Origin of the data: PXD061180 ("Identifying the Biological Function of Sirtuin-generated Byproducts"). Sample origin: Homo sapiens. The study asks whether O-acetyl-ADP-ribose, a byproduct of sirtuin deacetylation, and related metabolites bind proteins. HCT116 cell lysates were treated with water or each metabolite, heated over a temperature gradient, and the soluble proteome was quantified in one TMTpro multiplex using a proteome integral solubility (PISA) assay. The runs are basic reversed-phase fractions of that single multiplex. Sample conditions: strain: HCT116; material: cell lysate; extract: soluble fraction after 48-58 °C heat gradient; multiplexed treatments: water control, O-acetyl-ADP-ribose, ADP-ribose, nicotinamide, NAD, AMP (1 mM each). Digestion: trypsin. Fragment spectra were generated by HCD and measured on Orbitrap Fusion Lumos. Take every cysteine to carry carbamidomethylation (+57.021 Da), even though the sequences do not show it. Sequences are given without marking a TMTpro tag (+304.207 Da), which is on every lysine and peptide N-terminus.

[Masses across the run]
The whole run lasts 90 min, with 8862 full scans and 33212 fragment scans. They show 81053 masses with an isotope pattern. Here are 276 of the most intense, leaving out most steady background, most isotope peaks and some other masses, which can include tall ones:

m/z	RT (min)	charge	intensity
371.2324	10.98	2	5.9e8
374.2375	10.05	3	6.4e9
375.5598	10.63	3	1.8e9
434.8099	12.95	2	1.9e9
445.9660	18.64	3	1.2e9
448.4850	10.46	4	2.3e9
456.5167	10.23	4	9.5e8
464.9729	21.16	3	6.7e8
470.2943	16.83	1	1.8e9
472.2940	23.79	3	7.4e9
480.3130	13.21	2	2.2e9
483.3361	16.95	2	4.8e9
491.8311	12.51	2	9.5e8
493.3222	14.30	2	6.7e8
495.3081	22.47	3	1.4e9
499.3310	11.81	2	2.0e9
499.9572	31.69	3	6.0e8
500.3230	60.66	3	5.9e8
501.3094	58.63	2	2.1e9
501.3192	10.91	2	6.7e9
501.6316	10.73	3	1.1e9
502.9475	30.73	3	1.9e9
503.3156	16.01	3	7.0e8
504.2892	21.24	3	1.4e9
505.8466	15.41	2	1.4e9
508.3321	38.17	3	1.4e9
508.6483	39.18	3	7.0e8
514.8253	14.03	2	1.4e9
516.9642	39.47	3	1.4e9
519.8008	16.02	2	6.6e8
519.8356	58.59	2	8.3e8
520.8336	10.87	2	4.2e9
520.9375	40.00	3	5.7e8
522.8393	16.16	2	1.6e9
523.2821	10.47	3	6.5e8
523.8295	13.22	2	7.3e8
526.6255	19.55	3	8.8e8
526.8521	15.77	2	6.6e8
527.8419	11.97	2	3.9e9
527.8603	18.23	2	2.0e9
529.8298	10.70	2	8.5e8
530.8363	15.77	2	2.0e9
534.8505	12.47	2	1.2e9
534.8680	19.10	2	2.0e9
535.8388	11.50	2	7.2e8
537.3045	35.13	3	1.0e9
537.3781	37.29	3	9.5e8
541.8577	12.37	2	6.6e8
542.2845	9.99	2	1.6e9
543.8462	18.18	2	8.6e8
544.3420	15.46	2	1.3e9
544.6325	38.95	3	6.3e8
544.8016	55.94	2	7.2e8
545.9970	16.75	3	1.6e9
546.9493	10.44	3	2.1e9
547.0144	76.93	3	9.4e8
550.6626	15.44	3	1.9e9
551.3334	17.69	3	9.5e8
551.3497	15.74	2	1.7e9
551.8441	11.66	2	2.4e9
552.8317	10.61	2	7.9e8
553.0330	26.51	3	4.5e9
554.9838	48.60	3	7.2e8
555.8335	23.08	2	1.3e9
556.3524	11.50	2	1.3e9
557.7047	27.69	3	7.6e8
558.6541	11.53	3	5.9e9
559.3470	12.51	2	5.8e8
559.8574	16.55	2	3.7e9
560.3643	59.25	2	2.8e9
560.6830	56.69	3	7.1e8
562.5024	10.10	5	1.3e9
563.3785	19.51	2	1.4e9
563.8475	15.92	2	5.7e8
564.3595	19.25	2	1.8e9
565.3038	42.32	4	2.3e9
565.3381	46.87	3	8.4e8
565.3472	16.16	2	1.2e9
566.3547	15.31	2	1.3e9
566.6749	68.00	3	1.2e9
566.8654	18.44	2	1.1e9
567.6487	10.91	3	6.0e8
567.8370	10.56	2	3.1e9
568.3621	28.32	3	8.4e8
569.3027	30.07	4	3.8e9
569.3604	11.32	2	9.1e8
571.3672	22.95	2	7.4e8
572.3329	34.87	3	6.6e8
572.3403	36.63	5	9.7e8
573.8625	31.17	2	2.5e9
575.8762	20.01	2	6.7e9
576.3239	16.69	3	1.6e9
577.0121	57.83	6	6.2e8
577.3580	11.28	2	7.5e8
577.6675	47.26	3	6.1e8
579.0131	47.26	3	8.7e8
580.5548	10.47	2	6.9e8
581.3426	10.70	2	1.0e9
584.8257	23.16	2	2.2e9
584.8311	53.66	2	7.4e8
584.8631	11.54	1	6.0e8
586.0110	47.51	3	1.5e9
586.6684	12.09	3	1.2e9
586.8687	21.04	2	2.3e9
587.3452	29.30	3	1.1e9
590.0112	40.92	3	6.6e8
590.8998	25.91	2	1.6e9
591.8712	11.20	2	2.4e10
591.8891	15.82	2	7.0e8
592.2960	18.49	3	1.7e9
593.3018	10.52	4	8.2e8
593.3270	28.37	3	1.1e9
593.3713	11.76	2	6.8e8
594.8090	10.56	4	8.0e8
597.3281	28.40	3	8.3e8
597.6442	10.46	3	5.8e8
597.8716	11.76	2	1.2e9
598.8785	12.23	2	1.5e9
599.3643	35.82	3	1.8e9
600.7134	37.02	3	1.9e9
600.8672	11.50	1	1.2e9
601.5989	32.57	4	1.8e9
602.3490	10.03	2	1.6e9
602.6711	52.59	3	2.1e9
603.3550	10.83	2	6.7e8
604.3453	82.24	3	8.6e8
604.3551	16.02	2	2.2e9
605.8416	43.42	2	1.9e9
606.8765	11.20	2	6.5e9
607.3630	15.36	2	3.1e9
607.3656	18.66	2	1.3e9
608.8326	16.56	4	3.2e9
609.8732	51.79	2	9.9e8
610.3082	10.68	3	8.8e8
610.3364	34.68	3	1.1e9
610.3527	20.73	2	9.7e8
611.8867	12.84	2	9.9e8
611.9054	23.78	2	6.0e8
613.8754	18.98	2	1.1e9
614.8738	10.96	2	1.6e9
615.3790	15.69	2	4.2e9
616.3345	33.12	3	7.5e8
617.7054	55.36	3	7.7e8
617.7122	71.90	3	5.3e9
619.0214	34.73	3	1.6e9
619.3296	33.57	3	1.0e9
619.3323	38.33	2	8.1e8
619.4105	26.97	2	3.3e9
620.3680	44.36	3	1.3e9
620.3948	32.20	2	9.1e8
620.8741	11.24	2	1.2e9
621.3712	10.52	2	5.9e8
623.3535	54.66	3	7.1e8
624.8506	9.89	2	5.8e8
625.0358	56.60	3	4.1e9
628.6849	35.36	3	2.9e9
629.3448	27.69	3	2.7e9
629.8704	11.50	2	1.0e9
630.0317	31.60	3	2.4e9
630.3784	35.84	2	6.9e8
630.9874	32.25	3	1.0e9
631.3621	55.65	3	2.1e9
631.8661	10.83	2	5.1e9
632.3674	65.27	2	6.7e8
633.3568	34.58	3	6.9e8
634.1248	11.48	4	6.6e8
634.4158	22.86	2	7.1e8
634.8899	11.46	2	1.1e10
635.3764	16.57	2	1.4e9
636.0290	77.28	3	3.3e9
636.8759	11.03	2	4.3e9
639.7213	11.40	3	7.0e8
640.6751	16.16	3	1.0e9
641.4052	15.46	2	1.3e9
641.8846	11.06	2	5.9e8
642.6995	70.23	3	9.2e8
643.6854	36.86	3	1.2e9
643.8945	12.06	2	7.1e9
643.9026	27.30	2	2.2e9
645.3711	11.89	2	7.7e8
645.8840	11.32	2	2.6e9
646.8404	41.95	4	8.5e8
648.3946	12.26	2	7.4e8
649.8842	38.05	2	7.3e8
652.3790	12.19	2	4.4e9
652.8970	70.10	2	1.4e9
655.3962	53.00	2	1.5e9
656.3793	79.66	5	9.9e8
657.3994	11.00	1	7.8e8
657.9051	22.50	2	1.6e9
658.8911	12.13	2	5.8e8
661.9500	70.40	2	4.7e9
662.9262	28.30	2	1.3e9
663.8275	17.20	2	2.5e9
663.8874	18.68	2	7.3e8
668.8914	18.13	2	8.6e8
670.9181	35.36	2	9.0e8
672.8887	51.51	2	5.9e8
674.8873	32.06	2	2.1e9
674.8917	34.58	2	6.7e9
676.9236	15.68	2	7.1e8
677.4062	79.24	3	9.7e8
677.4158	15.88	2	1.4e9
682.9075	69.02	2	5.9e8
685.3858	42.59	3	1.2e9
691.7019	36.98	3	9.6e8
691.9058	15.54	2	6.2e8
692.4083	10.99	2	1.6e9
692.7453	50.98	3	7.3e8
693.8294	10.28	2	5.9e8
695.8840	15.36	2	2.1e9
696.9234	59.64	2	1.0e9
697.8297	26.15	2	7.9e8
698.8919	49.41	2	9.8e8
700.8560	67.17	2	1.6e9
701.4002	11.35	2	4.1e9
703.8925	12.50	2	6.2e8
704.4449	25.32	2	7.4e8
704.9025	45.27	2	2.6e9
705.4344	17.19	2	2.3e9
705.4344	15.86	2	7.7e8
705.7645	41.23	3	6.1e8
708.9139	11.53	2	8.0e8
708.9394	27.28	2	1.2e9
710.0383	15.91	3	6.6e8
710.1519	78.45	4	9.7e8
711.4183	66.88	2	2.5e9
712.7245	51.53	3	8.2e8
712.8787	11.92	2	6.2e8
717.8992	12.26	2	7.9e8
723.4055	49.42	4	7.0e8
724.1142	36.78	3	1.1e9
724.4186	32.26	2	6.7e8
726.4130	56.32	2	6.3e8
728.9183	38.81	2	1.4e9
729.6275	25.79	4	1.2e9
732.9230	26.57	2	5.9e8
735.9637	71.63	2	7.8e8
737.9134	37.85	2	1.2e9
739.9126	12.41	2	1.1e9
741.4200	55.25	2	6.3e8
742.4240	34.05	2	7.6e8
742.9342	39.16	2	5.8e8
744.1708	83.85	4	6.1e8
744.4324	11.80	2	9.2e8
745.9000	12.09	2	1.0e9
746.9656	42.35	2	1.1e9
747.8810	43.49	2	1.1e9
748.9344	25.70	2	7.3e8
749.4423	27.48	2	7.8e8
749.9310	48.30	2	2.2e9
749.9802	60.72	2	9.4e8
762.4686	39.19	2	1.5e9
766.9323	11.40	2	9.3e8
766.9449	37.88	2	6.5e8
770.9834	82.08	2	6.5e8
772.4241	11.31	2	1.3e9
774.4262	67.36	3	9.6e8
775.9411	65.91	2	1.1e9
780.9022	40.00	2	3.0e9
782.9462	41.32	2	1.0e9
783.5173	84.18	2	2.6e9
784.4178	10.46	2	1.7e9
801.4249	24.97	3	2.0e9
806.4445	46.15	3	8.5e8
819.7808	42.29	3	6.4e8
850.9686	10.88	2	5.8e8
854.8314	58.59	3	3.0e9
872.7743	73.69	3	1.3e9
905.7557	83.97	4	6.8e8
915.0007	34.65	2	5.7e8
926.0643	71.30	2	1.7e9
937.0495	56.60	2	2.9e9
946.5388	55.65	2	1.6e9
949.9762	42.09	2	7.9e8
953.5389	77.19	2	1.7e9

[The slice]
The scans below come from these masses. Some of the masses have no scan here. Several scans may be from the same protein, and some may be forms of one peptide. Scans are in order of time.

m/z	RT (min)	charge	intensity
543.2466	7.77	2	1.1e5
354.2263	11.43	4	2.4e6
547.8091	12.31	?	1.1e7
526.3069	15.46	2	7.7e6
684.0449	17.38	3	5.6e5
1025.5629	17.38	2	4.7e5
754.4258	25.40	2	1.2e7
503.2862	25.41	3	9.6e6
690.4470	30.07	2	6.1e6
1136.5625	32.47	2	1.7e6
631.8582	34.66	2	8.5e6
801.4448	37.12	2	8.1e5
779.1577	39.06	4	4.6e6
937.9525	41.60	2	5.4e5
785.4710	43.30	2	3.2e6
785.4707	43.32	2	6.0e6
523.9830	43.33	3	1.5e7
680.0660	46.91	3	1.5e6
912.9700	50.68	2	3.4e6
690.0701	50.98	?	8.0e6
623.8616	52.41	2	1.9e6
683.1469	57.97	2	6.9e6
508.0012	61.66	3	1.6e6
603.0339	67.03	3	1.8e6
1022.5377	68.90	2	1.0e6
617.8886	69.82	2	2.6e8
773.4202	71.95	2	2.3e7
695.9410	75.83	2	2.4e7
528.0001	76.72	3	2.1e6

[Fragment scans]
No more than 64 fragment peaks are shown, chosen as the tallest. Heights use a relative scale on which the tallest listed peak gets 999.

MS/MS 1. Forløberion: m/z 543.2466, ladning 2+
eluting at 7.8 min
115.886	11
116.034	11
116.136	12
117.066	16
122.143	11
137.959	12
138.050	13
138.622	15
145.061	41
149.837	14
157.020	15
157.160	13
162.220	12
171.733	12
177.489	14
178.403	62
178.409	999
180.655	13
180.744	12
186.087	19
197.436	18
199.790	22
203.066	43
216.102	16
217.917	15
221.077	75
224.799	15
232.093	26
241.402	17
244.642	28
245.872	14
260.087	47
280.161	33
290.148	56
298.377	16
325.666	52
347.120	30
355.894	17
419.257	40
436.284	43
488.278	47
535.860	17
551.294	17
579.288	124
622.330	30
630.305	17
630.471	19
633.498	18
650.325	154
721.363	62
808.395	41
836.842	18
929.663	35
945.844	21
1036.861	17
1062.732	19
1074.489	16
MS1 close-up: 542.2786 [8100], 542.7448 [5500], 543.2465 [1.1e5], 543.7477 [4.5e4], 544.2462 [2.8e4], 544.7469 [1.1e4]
Matched peaks:
- y2 +SD, 221.077
- b1 +N, 419.257
- b2 +C, 579.288
- b3 +A, 650.325
- b4 +A, 721.363
- b5 +S, 808.395
- y1-H2O, 116.034
- y2-H2O, 203.066
- y3-H2O, 260.087
- y4-H2O, 347.120
- a2, 551.294
- a3, 622.330
- internal-SGS, 232.093
Sequence: NCAASGSD, 0.99
From: Dual E2 ubiquitin-conjugating enzyme/E3 ubiquitin-protein ligase BIRC6 (BIRC6, Q9NR09)

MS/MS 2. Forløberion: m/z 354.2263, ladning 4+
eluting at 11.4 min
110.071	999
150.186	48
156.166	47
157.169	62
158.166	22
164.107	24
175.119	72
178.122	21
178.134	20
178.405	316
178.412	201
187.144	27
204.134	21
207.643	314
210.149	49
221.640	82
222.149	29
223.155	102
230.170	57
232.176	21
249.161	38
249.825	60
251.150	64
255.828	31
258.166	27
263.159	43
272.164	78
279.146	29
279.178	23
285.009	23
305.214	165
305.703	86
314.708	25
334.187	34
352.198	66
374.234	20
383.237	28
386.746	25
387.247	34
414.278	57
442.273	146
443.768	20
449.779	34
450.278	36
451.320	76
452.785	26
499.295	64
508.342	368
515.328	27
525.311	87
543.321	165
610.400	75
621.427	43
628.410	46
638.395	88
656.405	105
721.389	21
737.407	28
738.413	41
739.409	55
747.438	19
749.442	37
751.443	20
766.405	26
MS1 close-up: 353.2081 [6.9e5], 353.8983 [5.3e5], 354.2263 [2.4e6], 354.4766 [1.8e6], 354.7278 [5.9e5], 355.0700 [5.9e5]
Matched peaks:
- y1 +K, 451.320
- y2 +G, 508.342
- y3 +I, 621.427
- b1 +H, 442.273
- b1++, 221.640
- b2 +T, 543.321
- b2++, 272.164
- b3 +I, 656.405
- b2-H2O, 525.311
- b2-H2O++, 263.159
- b3-H2O, 638.395
- a1, 414.278
- a2, 515.328
- a3, 628.410
- internal-IH-CO, 223.155
- internal-IH, 251.150
- internal-TIH-H2O, 334.187
- internal-TIH, 352.198
- H immonium, 110.071
- whole tag, 305.214
Sequence: HTIHIGK, 0.99
From: Cdc42 effector protein 3 (CDC42EP3, Q9UKI2)

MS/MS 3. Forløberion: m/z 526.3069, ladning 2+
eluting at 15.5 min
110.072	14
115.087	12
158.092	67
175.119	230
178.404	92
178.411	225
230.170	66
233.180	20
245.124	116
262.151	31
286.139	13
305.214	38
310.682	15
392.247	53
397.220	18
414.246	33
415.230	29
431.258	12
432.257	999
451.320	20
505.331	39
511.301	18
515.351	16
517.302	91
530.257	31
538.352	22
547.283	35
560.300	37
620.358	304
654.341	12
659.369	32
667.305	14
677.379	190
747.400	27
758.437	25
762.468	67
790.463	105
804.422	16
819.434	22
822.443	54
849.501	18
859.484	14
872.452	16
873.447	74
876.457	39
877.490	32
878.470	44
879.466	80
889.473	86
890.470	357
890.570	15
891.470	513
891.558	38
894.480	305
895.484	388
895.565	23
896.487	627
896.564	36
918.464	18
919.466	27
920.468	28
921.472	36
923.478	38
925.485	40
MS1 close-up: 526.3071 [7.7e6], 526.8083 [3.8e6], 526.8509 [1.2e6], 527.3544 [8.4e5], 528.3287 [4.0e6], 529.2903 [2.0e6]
Matched peaks:
- y1 +R, 175.119
- y2 +S, 262.151
- y4 +GL, 432.257
- y5 +D, 547.283
- b1 +S, 392.247
- b2 +L, 505.331
- b3 +D, 620.358
- b4 +G, 677.379
- b5 +L, 790.463
- b6 +S, 877.490
- y1-NH3, 158.092
- y2-NH3, 245.124
- y4-H2O, 414.246
- y4-NH3, 415.230
- y5-NH3, 530.257
- b4-H2O, 659.369
- b6-H2O, 859.484
- a5, 762.468
- a6, 849.501
- precursor-H2O++, 517.302
- internal-LDG, 286.139
- whole tag, 305.214
Sequence: SLDGLSR, 0.95
From: Dual E2 ubiquitin-conjugating enzyme/E3 ubiquitin-protein ligase BIRC6 (BIRC6, Q9NR09)

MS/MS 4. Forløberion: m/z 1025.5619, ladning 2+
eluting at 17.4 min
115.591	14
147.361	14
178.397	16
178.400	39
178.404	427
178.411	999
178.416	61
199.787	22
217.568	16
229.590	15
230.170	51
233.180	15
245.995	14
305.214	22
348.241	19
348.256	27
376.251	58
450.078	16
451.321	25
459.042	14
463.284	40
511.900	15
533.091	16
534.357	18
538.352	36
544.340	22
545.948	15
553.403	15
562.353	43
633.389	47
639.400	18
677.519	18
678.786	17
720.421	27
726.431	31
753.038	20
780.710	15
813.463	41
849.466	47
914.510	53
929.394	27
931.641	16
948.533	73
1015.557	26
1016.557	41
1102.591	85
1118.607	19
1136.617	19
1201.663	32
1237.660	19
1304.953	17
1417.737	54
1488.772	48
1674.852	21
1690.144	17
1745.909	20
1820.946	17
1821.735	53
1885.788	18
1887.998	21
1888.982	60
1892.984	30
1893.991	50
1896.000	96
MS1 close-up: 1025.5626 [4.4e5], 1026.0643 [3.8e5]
Matched peaks:
- y1 +K, 451.321
- y2 +S, 538.352
- y3 +T, 639.400
- y4 +S, 726.431
- y5 +S, 813.463
- y6 +T, 914.510
- y7 +T, 1015.557
- y8 +S, 1102.591
- y9 +V, 1201.663
- y11 +SE, 1417.737
- y12 +A, 1488.772
- b1 +A, 376.251
- b2 +S, 463.284
- b3 +V, 562.353
- b4 +A, 633.389
- b5 +S, 720.421
- b6 +E, 849.466
- b7 +V, 948.533
- b9 +ST, 1136.617
- b10 +T, 1237.660
- b3-H2O, 544.340
- b9-H2O, 1118.607
- a1, 348.256
- a3, 534.357
- precursor-H2O++, 1016.557
- whole tag, 305.214
Sequence: ASVASEVSTTSSTSK, 0.99
From: Centrosomal protein of 170 kDa (CEP170, Q5SW79)

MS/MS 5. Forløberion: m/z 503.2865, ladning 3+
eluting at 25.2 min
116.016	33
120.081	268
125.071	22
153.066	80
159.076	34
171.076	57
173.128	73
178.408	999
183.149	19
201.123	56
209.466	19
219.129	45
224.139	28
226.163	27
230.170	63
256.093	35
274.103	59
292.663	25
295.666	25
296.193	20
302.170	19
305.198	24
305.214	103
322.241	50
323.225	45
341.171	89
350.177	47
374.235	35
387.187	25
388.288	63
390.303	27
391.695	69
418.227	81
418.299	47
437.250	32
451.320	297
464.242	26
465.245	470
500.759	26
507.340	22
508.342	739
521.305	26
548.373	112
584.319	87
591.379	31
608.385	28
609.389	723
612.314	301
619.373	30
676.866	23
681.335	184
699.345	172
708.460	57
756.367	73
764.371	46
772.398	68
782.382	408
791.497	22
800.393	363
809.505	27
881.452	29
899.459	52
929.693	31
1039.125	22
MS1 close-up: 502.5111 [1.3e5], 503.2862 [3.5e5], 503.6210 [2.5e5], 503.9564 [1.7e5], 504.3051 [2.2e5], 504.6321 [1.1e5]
Matched peaks:
- y1 +K, 451.320
- y1++, 226.163
- y2 +G, 508.342
- y3 +T, 609.389
- y3++, 305.198
- y4 +V, 708.460
- y5 +T, 809.505
- b1 +C, 465.245
- b2 +F, 612.314
- b3 +S, 699.345
- b4 +T, 800.393
- b5 +V, 899.459
- y3-H2O, 591.379
- y3-H2O++, 296.193
- y5-H2O, 791.497
- b3-H2O, 681.335
- b4-H2O, 782.382
- b5-H2O, 881.452
- a1, 437.250
- a2, 584.319
- a4, 772.398
- internal-TG, 159.076
- internal-TV-CO, 173.128
- internal-TV, 201.123
- internal-TVT, 302.170
- F immonium, 120.081
- whole tag, 305.214
Sequence: CFSTVTGK, 0.99
From: WD40 repeat-containing protein SMU1 (SMU1, Q2TAY7)

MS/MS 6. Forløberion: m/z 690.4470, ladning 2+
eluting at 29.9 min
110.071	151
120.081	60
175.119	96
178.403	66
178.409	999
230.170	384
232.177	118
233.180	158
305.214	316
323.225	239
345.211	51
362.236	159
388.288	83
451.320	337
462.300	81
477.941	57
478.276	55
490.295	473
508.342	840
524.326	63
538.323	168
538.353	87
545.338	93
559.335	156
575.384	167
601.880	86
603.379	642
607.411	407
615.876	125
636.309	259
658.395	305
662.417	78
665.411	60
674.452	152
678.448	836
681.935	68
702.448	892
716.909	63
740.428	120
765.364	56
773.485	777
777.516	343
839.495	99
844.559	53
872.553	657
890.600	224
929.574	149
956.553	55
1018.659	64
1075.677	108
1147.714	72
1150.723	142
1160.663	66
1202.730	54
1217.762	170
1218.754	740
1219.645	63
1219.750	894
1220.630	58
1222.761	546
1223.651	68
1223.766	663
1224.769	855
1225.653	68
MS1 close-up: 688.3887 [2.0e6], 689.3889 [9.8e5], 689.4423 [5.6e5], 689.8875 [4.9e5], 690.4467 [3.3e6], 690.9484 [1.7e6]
Matched peaks:
- y1 +K, 451.320
- y2 +G, 508.342
- y3 +V, 607.411
- y4 +A, 678.448
- y5 +V, 777.516
- y6 +L, 890.600
- y7 +Q, 1018.659
- b1 +G, 362.236
- b2 +Q, 490.295
- b3 +L, 603.379
- b4 +V, 702.448
- b5 +A, 773.485
- b6 +V, 872.553
- b7 +G, 929.574
- a2, 462.300
- a3, 575.384
- a4, 674.452
- a6, 844.559
- precursor-NH3++, 681.935
- whole tag, 305.214
Sequence: GQLVAVGK, 0.99
From: CD109 antigen (CD109, Q6YHK3)

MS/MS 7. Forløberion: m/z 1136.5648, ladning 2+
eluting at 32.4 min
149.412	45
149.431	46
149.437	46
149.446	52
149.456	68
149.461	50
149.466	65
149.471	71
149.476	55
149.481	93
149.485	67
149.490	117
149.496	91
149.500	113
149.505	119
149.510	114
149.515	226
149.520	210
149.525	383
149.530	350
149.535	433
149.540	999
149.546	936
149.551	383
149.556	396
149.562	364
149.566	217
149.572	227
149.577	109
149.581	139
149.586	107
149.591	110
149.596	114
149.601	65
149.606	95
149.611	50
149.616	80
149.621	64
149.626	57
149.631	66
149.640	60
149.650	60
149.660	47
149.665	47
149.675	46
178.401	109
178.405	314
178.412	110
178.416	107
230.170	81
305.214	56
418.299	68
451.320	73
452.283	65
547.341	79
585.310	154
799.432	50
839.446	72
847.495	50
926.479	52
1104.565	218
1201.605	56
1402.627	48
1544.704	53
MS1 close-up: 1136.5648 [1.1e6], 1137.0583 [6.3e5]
Matched peaks:
- y1 +K, 451.320
- b1 +L, 418.299
- b2 +E, 547.341
- b4 +YE, 839.446
- b5 +S, 926.479
- b7 +FQ, 1201.605
- y5-CH4SO, 847.495
- y10-H2O, 1544.704
- precursor-CH4SO++, 1104.565
- whole tag, 305.214
Sequence: LEYESFQCGQQM(+15.99)K, 0.90
From: Protein GOLM2 (GOLM2, Q6P4E1)

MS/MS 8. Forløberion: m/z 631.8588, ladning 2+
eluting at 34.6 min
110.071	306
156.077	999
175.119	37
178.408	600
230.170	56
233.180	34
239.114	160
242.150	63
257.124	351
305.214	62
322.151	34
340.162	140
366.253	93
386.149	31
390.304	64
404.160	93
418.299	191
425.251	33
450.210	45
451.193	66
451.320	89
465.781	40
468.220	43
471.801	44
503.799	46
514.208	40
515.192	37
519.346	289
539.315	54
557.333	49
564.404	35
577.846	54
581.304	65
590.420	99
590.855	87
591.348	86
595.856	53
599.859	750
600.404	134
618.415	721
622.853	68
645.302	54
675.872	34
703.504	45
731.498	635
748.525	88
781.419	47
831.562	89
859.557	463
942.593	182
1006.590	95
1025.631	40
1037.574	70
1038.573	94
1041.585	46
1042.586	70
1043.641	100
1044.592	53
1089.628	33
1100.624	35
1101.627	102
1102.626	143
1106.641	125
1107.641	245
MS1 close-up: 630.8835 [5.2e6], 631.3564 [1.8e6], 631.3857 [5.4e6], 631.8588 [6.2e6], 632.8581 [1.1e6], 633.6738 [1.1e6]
Matched peaks:
- y1 +H, 156.077
- y2 +T, 257.124
- y3 +M(+15.99), 404.160
- y5 +LQ, 645.302
- b1 +L, 418.299
- b2 +T, 519.346
- b3 +V, 618.415
- b4 +L, 731.498
- b5 +Q, 859.557
- b6 +M(+15.99), 1006.590
- b7 +T, 1107.641
- y2-H2O, 239.114
- y3-CH4SO, 340.162
- y3-H2O, 386.149
- y4-CH4SO, 468.220
- y4-H2O, 514.208
- y4-NH3, 515.192
- y5-CH4SO, 581.304
- y7-CH4SO, 781.419
- b3-H2O, 600.404
- b6-CH4SO, 942.593
- b7-CH4SO, 1043.641
- b7-H2O, 1089.628
- a1, 390.304
- a3, 590.420
- a4, 703.504
- a5, 831.562
- precursor-CH4SO++, 599.859
- precursor-H2O++, 622.853
- internal-LQ, 242.150
- H immonium, 110.071
- whole tag, 305.214
Sequence: LTVLQM(+15.99)TH, 0.99
From: Optineurin (OPTN, Q96CV9)

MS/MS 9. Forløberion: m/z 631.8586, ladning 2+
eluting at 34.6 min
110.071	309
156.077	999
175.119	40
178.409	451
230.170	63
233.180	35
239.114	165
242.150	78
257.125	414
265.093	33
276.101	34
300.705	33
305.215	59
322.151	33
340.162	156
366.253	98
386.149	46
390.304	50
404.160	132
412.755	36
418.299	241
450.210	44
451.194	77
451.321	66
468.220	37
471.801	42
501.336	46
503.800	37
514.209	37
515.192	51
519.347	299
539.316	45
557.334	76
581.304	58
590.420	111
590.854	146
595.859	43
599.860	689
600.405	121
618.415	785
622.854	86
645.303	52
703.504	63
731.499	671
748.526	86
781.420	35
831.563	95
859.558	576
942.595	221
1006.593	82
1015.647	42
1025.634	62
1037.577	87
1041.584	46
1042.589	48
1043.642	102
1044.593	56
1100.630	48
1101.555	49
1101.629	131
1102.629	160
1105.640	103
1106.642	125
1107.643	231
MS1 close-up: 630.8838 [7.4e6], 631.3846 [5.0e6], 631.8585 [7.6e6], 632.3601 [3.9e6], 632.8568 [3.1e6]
Same precursor as scan 8 and at about the same time. Shared peaks include scan 8's b4, b5, b6, b7, y1, y2, y3 and y5.
Matched peaks:
- y1 +H, 156.077
- y2 +T, 257.125
- y3 +M(+15.99), 404.160
- y5 +LQ, 645.303
- b1 +L, 418.299
- b2 +T, 519.347
- b3 +V, 618.415
- b4 +L, 731.499
- b5 +Q, 859.558
- b6 +M(+15.99), 1006.593
- b7 +T, 1107.643
- y2-H2O, 239.114
- y3-CH4SO, 340.162
- y3-H2O, 386.149
- y4-CH4SO, 468.220
- y4-H2O, 514.209
- y4-NH3, 515.192
- y5-CH4SO, 581.304
- y7-CH4SO, 781.420
- b2-H2O, 501.336
- b3-H2O, 600.405
- b6-CH4SO, 942.595
- b7-CH4SO, 1043.642
- a1, 390.304
- a3, 590.420
- a4, 703.504
- a5, 831.563
- precursor-CH4SO++, 599.860
- precursor-H2O++, 622.854
- internal-LQ, 242.150
- internal-QM(+15.99), 276.101
- H immonium, 110.071
- whole tag, 305.215
Sequence: LTVLQM(+15.99)TH, 0.99
From: Optineurin (OPTN, Q96CV9)

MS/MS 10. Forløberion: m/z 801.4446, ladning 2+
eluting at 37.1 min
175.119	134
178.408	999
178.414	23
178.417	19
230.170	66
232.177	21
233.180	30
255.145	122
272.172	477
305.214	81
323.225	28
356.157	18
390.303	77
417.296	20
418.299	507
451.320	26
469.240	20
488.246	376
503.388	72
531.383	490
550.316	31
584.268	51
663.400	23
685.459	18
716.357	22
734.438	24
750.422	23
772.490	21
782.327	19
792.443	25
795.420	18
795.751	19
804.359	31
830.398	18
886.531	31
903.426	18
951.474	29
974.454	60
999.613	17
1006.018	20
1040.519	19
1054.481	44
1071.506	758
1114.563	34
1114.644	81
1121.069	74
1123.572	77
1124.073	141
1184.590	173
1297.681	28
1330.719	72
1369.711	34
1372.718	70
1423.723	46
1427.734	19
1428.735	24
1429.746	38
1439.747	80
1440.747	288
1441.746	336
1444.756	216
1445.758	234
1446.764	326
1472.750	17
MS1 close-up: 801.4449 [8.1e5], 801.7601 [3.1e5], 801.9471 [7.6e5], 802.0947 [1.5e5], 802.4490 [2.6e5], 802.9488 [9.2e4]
Matched peaks:
- y1 +R, 175.119
- y2 +P, 272.172
- y4 +SE, 488.246
- y6 +LD, 716.357
- y7 +N, 830.398
- y9 +GS, 974.454
- y10 +P, 1071.506
- y11 +I, 1184.590
- b1 +L, 418.299
- b2 +I, 531.383
- b4 +PG, 685.459
- b5 +S, 772.490
- b6 +N, 886.531
- b7 +L, 999.613
- b8 +D, 1114.644
- b10 +SE, 1330.719
- y2-NH3, 255.145
- y10-NH3, 1054.481
- a1, 390.303
- a2, 503.388
- precursor-H2O++, 792.443
- internal-PGSN, 356.157
- internal-PGSNL, 469.240
- internal-PGSNLD, 584.268
- whole tag, 305.214
Sequence: LIPGSNLDSEPR, 0.99
From: Protein GOLM2 (GOLM2, Q6P4E1)

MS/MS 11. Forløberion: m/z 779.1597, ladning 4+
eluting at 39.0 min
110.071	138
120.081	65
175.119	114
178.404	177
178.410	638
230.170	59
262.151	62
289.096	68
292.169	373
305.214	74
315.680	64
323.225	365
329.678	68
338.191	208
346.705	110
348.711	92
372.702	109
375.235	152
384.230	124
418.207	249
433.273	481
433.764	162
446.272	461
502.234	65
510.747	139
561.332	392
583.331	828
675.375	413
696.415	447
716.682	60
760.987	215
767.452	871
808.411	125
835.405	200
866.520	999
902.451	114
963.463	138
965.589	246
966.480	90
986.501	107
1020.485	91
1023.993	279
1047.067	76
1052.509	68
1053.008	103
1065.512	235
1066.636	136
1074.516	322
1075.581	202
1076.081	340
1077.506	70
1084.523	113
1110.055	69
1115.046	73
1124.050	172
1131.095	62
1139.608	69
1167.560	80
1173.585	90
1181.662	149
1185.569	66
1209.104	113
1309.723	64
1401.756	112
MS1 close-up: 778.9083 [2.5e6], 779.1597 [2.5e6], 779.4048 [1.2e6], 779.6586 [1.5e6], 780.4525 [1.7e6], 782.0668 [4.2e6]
Matched peaks: none made
Sequence: unassigned

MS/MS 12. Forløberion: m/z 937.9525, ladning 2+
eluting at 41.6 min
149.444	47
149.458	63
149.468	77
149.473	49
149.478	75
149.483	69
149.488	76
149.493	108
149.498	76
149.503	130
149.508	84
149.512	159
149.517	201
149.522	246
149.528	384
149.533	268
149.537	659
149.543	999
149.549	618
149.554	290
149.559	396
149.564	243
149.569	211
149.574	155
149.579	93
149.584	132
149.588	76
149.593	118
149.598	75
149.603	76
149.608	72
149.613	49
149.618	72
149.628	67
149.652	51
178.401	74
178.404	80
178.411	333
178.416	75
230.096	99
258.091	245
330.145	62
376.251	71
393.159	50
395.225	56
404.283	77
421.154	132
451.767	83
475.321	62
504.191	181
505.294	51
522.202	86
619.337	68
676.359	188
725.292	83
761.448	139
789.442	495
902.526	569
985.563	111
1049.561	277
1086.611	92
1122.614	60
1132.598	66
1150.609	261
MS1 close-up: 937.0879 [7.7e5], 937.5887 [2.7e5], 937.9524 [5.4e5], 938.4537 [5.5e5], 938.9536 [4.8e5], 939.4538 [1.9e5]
Matched peaks:
- y6, 725.292
- b1 +A, 376.251
- b2 +E, 505.294
- b3 +N, 619.337
- b4 +G, 676.359
- b5 +L, 789.442
- b6 +L, 902.526
- b7 +M(+15.99), 1049.561
- b8 +T, 1150.609
- b7-CH4SO, 985.563
- b8-CH4SO, 1086.611
- b8-H2O, 1132.598
- a5, 761.448
- a8, 1122.614
Sequence: AENGLLM(+15.99)TPCYTAN, 0.99
From: Ribosomal protein S6 kinase alpha-3 (RPS6KA3, P51812) (or a close relative)

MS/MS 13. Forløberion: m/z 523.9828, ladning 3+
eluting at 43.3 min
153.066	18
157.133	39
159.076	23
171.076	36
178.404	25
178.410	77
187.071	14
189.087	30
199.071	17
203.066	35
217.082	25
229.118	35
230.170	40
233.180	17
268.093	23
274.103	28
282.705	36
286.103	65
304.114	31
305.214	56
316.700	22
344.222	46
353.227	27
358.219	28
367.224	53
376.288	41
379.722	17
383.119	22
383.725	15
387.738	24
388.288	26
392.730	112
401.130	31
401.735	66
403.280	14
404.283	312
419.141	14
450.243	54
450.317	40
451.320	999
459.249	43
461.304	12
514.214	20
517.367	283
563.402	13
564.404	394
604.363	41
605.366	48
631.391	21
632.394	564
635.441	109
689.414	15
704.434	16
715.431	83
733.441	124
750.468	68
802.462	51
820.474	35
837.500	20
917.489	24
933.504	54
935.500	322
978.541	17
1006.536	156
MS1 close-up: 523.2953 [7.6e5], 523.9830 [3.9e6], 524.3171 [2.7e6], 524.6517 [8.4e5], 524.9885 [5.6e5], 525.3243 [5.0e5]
Matched peaks:
- y1 +K, 451.320
- y2 +L, 564.404
- y2++, 282.705
- y3 +A, 635.441
- y4 +D, 750.468
- y5 +S, 837.500
- b1 +V, 404.283
- b2 +L, 517.367
- b3 +D, 632.394
- b4 +T, 733.441
- b5 +S, 820.474
- b6 +D, 935.500
- b7 +A, 1006.536
- y4-NH3++, 367.224
- b4-H2O, 715.431
- b5-H2O, 802.462
- b6-H2O, 917.489
- a1, 376.288
- a7, 978.541
- internal-DA-CO, 159.076
- internal-TS-H2O, 171.076
- internal-DA, 187.071
- internal-TS, 189.087
- internal-DT-H2O, 199.071
- internal-SD, 203.066
- internal-DT, 217.082
- internal-LD, 229.118
- internal-SDA, 274.103
- internal-DTS-H2O, 286.103
- internal-DTS, 304.114
- internal-DTSD, 419.141
- whole tag, 305.214
Sequence: VLDTSDALK, 0.99
From: Dual E2 ubiquitin-conjugating enzyme/E3 ubiquitin-protein ligase BIRC6 (BIRC6, Q9NR09)

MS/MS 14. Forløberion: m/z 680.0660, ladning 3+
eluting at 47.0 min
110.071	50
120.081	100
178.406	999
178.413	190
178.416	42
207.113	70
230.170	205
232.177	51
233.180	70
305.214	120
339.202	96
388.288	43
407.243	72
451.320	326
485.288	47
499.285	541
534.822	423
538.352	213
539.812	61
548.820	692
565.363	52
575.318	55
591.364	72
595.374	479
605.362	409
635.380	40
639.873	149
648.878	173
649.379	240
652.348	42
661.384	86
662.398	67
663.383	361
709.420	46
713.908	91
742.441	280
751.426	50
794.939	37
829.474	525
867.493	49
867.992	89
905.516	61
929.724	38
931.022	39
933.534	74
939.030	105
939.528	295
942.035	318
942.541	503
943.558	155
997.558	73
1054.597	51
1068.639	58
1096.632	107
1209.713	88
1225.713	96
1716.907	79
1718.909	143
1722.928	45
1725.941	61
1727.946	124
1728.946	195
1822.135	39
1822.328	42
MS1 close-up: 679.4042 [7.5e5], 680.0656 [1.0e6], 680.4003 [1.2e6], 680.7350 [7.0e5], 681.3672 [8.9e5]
Matched peaks: none made
Sequence: unidentified

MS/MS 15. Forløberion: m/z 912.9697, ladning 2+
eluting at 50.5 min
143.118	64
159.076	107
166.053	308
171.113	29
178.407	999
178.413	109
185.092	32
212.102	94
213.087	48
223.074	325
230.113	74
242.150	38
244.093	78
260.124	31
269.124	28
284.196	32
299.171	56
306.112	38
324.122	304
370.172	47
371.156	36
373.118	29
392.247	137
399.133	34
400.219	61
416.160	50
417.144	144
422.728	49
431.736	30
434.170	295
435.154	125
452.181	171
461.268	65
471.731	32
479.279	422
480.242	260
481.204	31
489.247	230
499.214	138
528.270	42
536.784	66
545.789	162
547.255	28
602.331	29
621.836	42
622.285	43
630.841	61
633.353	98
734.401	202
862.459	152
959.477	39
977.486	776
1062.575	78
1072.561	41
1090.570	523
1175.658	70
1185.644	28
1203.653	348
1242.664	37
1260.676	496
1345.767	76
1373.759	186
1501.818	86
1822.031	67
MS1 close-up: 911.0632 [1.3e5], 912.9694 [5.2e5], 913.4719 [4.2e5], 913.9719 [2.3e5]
Matched peaks:
- y1 +M(+15.99), 166.053
- y2 +G, 223.074
- y3 +T, 324.122
- y4 +Q, 452.181
- y6 +GI, 622.285
- b1 +S, 392.247
- b2 +S, 479.279
- b4 +PG, 633.353
- b5 +T, 734.401
- b6 +Q, 862.459
- b7 +D, 977.486
- b8 +L, 1090.570
- b9 +L, 1203.653
- b10 +G, 1260.676
- b11 +I, 1373.759
- b12 +Q, 1501.818
- y2-CH4SO, 159.076
- y3-CH4SO, 260.124
- y3-H2O, 306.112
- y4-H2O, 434.170
- y4-NH3, 435.154
- y5-H2O, 547.255
- b2-H2O, 461.268
- b7-H2O, 959.477
- b8-H2O, 1072.561
- b9-H2O, 1185.644
- b10-H2O, 1242.664
- a8, 1062.575
- a9, 1175.658
- a11, 1345.767
- internal-LG-CO, 143.118
- internal-LG, 171.113
- internal-SP, 185.092
- internal-TQ-H2O, 212.102
- internal-TQ, 230.113
- internal-IQ, 242.150
- internal-QD, 244.093
- internal-LLG, 284.196
- internal-GIQ, 299.171
- internal-GIQT, 400.219
- internal-PGTQD, 499.214
Sequence: SSPGTQDLLGIQTGM(+15.99), 0.99
From: Centrosomal protein of 170 kDa (CEP170, Q5SW79)

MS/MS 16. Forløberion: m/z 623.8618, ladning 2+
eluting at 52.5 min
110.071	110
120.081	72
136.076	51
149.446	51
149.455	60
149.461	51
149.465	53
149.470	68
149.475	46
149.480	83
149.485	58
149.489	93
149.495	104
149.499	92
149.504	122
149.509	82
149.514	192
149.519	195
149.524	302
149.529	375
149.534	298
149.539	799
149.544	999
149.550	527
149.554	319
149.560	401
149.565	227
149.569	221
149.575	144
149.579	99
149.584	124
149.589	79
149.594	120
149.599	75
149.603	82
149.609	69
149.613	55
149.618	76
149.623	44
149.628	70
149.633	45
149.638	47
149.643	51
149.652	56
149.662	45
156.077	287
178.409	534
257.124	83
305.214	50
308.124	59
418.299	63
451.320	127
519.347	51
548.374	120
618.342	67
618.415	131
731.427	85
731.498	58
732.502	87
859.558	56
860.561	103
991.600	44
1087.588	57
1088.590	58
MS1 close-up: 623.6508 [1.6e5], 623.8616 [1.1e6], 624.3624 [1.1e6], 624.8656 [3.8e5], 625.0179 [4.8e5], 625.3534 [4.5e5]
Compared with scan 9, this peptide measures about 15.99 Da lighter. Shared peaks include that scan's b1, b2, b3, b4, b5, y1 and y2.
Matched peaks:
- y1 +H, 156.077
- y2 +T, 257.124
- b1 +L, 418.299
- b2 +T, 519.347
- b3 +V, 618.415
- b4 +L, 731.498
- b5 +Q, 859.558
- H immonium, 110.071
- whole tag, 305.214
Sequence: LTVLQMTH, 0.90
From: Optineurin (OPTN, Q96CV9)

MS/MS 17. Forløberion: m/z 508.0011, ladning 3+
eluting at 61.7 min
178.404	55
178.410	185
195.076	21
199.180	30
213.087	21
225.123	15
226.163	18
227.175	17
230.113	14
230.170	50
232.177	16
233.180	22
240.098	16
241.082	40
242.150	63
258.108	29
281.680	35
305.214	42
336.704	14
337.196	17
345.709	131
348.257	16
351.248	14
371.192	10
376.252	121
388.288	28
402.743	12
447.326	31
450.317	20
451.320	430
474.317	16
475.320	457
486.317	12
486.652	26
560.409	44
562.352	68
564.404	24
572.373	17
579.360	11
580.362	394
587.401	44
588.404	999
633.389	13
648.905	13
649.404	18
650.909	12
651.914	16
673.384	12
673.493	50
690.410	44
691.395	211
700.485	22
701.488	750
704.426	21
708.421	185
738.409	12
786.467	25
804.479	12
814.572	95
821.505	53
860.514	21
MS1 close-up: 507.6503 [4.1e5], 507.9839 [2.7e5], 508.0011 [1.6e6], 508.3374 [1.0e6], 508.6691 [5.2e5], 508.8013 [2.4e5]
Matched peaks:
- y1 +K, 451.320
- y1++, 226.163
- y2 +E, 580.362
- y3 +Q, 708.421
- y4 +L, 821.505
- b1 +A, 376.252
- b2 +V, 475.320
- b3 +L, 588.404
- b4 +L, 701.488
- b5 +L, 814.572
- y2-H2O, 562.352
- y2-H2O++, 281.680
- y3-H2O, 690.410
- y3-NH3, 691.395
- y3-H2O++, 345.709
- y4-NH3, 804.479
- y4-NH3++, 402.743
- a1, 348.257
- a2, 447.326
- a3, 560.409
- a4, 673.493
- internal-LL-CO, 199.180
- internal-LL, 227.175
- internal-QE-CO, 230.113
- internal-QE-H2O, 240.098
- internal-LQ, 242.150
- internal-QE, 258.108
- internal-LQE, 371.192
- whole tag, 305.214
Sequence: AVLLLQEK, 0.99
From: Lanosterol synthase (LSS, P48449)

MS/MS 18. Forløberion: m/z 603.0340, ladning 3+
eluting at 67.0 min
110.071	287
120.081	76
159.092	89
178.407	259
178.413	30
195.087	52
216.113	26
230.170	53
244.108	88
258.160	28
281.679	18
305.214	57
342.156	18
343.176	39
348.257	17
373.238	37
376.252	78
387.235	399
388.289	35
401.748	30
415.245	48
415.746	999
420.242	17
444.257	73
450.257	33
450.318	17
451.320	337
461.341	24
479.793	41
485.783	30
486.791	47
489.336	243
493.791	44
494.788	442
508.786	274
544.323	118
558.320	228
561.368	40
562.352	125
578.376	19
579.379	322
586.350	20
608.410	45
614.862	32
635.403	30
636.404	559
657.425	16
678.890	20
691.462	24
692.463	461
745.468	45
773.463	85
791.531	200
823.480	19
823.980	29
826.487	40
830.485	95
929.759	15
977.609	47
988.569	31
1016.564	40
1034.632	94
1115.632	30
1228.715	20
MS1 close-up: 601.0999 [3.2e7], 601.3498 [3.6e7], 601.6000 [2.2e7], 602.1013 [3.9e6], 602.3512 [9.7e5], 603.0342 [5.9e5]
Matched peaks:
- y1 +K, 451.320
- y2 +Q, 579.379
- y3 +L, 692.463
- y4 +V, 791.531
- y5 +W, 977.609
- y6 +G, 1034.632
- y7++ +H, 586.350
- b1 +A, 376.252
- b2 +I, 489.336
- b3 +F, 636.404
- b4 +H, 773.463
- b4++, 387.235
- b5 +G, 830.485
- b5++, 415.746
- b6 +W, 1016.564
- b6++, 508.786
- b7 +V, 1115.632
- b7++, 558.320
- b8 +L, 1228.715
- b8++, 614.862
- b9++ +Q, 678.890
- y2-H2O, 561.368
- y2-NH3, 562.352
- y2-NH3++, 281.679
- a1, 348.257
- a2, 461.341
- a3, 608.410
- a4, 745.468
- a6, 988.569
- internal-HG, 195.087
- internal-GW-CO, 216.113
- internal-GW, 244.108
- internal-FHG, 342.156
- internal-GWV, 343.176
- H immonium, 110.071
- F immonium, 120.081
- W immonium, 159.092
- whole tag, 305.214
Sequence: AIFHGWVLQK, 0.99
From: Conserved oligomeric Golgi complex subunit 8 (COG8, Q96MW5)

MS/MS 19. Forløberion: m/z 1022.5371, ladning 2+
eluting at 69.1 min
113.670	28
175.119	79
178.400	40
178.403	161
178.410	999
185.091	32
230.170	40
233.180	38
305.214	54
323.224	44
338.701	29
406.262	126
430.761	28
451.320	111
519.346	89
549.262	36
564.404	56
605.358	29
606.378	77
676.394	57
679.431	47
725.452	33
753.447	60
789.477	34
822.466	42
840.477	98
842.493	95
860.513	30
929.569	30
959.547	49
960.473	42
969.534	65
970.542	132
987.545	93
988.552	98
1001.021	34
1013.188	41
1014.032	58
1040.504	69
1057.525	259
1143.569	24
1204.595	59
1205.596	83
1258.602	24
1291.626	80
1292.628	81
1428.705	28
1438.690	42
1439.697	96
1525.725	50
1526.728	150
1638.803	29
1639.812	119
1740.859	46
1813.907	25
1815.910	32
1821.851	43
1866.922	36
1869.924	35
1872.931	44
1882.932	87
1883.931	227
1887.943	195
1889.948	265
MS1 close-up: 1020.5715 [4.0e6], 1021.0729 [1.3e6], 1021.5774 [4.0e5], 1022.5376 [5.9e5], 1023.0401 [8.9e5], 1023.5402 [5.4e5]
Matched peaks:
- y1 +R, 175.119
- y5, 549.262
- y9, 960.473
- y10 +P, 1057.525
- y11 +F, 1204.595
- y12 +S, 1291.626
- y13 +F, 1438.690
- y14 +S, 1525.725
- y15 +L, 1638.803
- b1 +T, 406.262
- b2 +L, 519.346
- b3 +S, 606.378
- b4 +F, 753.447
- b5 +S, 840.477
- b6 +F, 987.545
- y10-NH3, 1040.504
- b5-H2O, 822.466
- b6-H2O, 969.534
- a4, 725.452
- a6, 959.547
- whole tag, 305.214
- b6 isotope, 988.552
- y11 isotope, 1205.596
- y12 isotope, 1292.628
Sequence: TLSFSFPPNTVTGSER, 0.99
From: CD109 antigen (CD109, Q6YHK3)

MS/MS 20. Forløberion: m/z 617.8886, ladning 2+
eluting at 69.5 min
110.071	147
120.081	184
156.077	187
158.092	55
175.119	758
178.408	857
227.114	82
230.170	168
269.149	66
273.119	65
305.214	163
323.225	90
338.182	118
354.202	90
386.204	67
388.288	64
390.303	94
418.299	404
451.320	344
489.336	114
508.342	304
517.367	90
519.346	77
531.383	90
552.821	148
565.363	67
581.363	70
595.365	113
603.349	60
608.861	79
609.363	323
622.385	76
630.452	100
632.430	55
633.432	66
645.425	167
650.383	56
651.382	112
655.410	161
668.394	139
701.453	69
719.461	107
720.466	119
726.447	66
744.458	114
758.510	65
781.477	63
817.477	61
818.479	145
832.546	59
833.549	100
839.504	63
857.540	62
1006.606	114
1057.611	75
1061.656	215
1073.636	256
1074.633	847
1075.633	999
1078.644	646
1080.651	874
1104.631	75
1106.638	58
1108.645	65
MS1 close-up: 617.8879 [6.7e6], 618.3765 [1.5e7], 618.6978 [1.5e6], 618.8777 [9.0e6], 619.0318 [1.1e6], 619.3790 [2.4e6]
Matched peaks:
- y1 +R, 175.119
- y5, 603.349
- y7 +TL, 817.477
- b1 +L, 418.299
- b2 +T, 519.346
- b3 +L, 632.430
- b4 +S, 719.461
- b5 +I, 832.546
- y1-NH3, 158.092
- y2-NH3, 273.119
- y3-NH3, 386.204
- b4-H2O, 701.453
- a1, 390.303
- whole tag, 305.214
Sequence: LTLSILDR, 0.99
From: Proteasome subunit beta type-2 (PSMB2, P49721)

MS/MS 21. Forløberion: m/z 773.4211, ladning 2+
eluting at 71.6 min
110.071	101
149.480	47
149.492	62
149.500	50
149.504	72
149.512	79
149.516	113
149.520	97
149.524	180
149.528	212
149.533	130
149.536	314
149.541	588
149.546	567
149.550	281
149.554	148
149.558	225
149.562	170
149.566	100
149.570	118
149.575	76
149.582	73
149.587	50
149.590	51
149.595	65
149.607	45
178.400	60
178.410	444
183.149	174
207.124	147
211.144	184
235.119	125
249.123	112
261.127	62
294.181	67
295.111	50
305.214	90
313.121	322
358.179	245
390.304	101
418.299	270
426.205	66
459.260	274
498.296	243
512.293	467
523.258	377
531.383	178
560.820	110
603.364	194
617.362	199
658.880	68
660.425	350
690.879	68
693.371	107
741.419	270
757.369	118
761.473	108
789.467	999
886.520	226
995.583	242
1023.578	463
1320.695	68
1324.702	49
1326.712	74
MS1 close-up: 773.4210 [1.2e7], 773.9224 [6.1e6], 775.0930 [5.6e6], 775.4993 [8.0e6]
Matched peaks:
- y2 +M(+15.99)F, 313.121
- y3 +L, 426.205
- y4 +P, 523.258
- y6 +PH, 757.369
- b1 +I, 418.299
- b2 +L, 531.383
- b3 +E, 660.425
- b4 +E, 789.467
- b5 +P, 886.520
- b6 +H, 1023.578
- b6++, 512.293
- b7++ +P, 560.820
- b8++ +L, 617.362
- b9++ +M(+15.99), 690.879
- y2-CH4SO, 249.123
- y2-H2O, 295.111
- y4-CH4SO, 459.260
- y6-CH4SO, 693.371
- a1, 390.304
- a4, 761.473
- a6, 995.583
- precursor-CH4SO++, 741.419
- internal-PLM(+15.99), 358.179
- H immonium, 110.071
- whole tag, 305.214
Sequence: ILEEPHPLM(+15.99)F, 0.99
From: Regulator of G-protein signaling 10 (RGS10, O43665)

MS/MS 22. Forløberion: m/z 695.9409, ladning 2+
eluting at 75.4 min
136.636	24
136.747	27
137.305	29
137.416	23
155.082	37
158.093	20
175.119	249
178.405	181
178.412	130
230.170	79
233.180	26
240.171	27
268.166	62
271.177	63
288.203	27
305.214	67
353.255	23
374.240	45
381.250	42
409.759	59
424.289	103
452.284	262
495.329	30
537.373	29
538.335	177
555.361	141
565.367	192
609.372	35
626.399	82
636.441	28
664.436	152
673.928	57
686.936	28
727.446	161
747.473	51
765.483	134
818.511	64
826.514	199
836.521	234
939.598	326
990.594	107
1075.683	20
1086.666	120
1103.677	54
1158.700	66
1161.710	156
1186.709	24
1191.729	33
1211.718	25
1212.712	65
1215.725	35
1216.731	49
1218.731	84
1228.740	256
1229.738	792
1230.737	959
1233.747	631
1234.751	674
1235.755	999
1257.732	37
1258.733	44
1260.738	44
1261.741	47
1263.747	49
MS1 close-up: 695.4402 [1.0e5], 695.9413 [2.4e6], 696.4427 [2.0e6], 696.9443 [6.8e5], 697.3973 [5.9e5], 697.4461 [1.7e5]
Matched peaks:
- y1 +R, 175.119
- y2 +I, 288.203
- y5 +PGI, 555.361
- y6 +A, 626.399
- y7 +T, 727.446
- y8 +V, 826.514
- y9 +L, 939.598
- b1 +F, 452.284
- b2 +L, 565.367
- b3 +V, 664.436
- b4 +T, 765.483
- b5 +A, 836.521
- b7 +PG, 990.594
- b8 +I, 1103.677
- y1-NH3, 158.093
- y2-NH3, 271.177
- y5-NH3, 538.335
- y6-NH3, 609.372
- b4-H2O, 747.473
- b5-H2O, 818.511
- a1, 424.289
- a2, 537.373
- a3, 636.441
- a8, 1075.683
- precursor-H2O++, 686.936
- internal-PGI, 268.166
- internal-PGII, 381.250
- whole tag, 305.214
Sequence: FLVTAPGIIR, 0.99
From: CD109 antigen (CD109, Q6YHK3)

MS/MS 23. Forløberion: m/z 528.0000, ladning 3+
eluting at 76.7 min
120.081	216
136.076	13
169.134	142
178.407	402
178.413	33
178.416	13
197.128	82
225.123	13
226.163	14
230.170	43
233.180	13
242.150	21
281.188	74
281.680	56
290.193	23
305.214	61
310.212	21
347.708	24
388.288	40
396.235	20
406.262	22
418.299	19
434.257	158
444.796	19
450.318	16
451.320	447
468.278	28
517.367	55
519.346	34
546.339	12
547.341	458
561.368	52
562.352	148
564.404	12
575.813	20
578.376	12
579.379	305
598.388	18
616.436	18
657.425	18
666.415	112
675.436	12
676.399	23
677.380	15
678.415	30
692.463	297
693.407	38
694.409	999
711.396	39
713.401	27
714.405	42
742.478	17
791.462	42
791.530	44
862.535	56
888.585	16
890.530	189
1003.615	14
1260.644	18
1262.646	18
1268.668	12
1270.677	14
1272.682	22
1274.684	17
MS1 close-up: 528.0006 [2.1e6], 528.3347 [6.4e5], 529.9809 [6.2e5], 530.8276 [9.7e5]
Matched peaks:
- y1 +K, 451.320
- y1++, 226.163
- y2 +Q, 579.379
- y2++, 290.193
- y3 +L, 692.463
- y4 +V, 791.530
- y5 +P, 888.585
- y5++, 444.796
- b1 +E, 434.257
- b2 +L, 547.341
- b3 +F, 694.409
- b4 +P, 791.462
- b5 +V, 890.530
- b6 +L, 1003.615
- y2-H2O, 561.368
- y2-NH3, 562.352
- y2-NH3++, 281.680
- y3-NH3, 675.436
- b3-H2O, 676.399
- a1, 406.262
- a2, 519.346
- a3, 666.415
- a5, 862.535
- internal-PV-CO, 169.134
- internal-PV, 197.128
- internal-LQ, 242.150
- internal-PVL, 310.212
- F immonium, 120.081
- whole tag, 305.214
Sequence: ELFPVLQK, 0.99
From: Integrator complex assembly factor BRAT1 (BRAT1, Q6PJG6)

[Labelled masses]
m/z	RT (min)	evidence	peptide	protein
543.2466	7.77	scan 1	NCAASGSD	BIRC6
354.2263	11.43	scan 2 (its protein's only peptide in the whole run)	HTIHIGK	CDC42EP3 (rests on one peptide)
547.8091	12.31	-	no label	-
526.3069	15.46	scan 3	SLDGLSR	BIRC6
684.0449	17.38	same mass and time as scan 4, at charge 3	ASVASEVSTTSSTSK	CEP170
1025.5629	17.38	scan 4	ASVASEVSTTSSTSK	CEP170
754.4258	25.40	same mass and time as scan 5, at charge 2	CFSTVTGK	SMU1
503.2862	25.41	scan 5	CFSTVTGK	SMU1
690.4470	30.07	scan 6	GQLVAVGK	CD109
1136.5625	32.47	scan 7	LEYESFQCGQQM(+15.99)K	GOLM2
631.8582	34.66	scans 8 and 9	LTVLQM(+15.99)TH	OPTN
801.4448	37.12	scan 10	LIPGSNLDSEPR	GOLM2
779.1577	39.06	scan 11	no label	-
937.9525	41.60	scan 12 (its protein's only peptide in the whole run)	AENGLLM(+15.99)TPCYTAN	RPS6KA3 (or a close relative) (rests on one peptide)
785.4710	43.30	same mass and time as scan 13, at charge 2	VLDTSDALK	BIRC6
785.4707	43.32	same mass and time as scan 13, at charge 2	VLDTSDALK	BIRC6
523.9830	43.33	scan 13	VLDTSDALK	BIRC6
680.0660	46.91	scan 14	no label	-
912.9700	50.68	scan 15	SSPGTQDLLGIQTGM(+15.99)	CEP170
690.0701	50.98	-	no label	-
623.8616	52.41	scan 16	LTVLQMTH	OPTN
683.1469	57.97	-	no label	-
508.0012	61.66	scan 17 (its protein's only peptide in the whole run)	AVLLLQEK	LSS (rests on one peptide)
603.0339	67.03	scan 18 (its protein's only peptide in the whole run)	AIFHGWVLQK	COG8 (rests on one peptide)
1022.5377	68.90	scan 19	TLSFSFPPNTVTGSER	CD109
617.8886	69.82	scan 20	LTLSILDR	PSMB2
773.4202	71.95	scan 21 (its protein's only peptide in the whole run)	ILEEPHPLM(+15.99)F	RGS10 (rests on one peptide)
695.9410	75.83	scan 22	FLVTAPGIIR	CD109
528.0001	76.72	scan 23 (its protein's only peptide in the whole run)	ELFPVLQK	BRAT1 (rests on one peptide)

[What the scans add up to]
- Scans 1, 3 and 13: 3 peptides of Dual E2 ubiquitin-conjugating enzyme/E3 ubiquitin-protein ligase BIRC6 (BIRC6, Q9NR09). These scans cover residues 590-596, 3088-3096 and 3403-3410 of its 4857 residues.
- Scans 4 and 15: 2 peptides of Centrosomal protein of 170 kDa (CEP170, Q5SW79). These scans cover residues 312-326 and 1122-1136 of its 1584 residues.
- Scans 6, 19 and 22: 3 peptides of CD109 antigen (CD109, Q6YHK3). These scans cover residues 28-37, 504-511 and 879-894 of its 1445 residues.
- Scans 7 and 10: 2 peptides of Protein GOLM2 (GOLM2, Q6P4E1). These scans cover residues 158-170 and 324-335 of its 436 residues.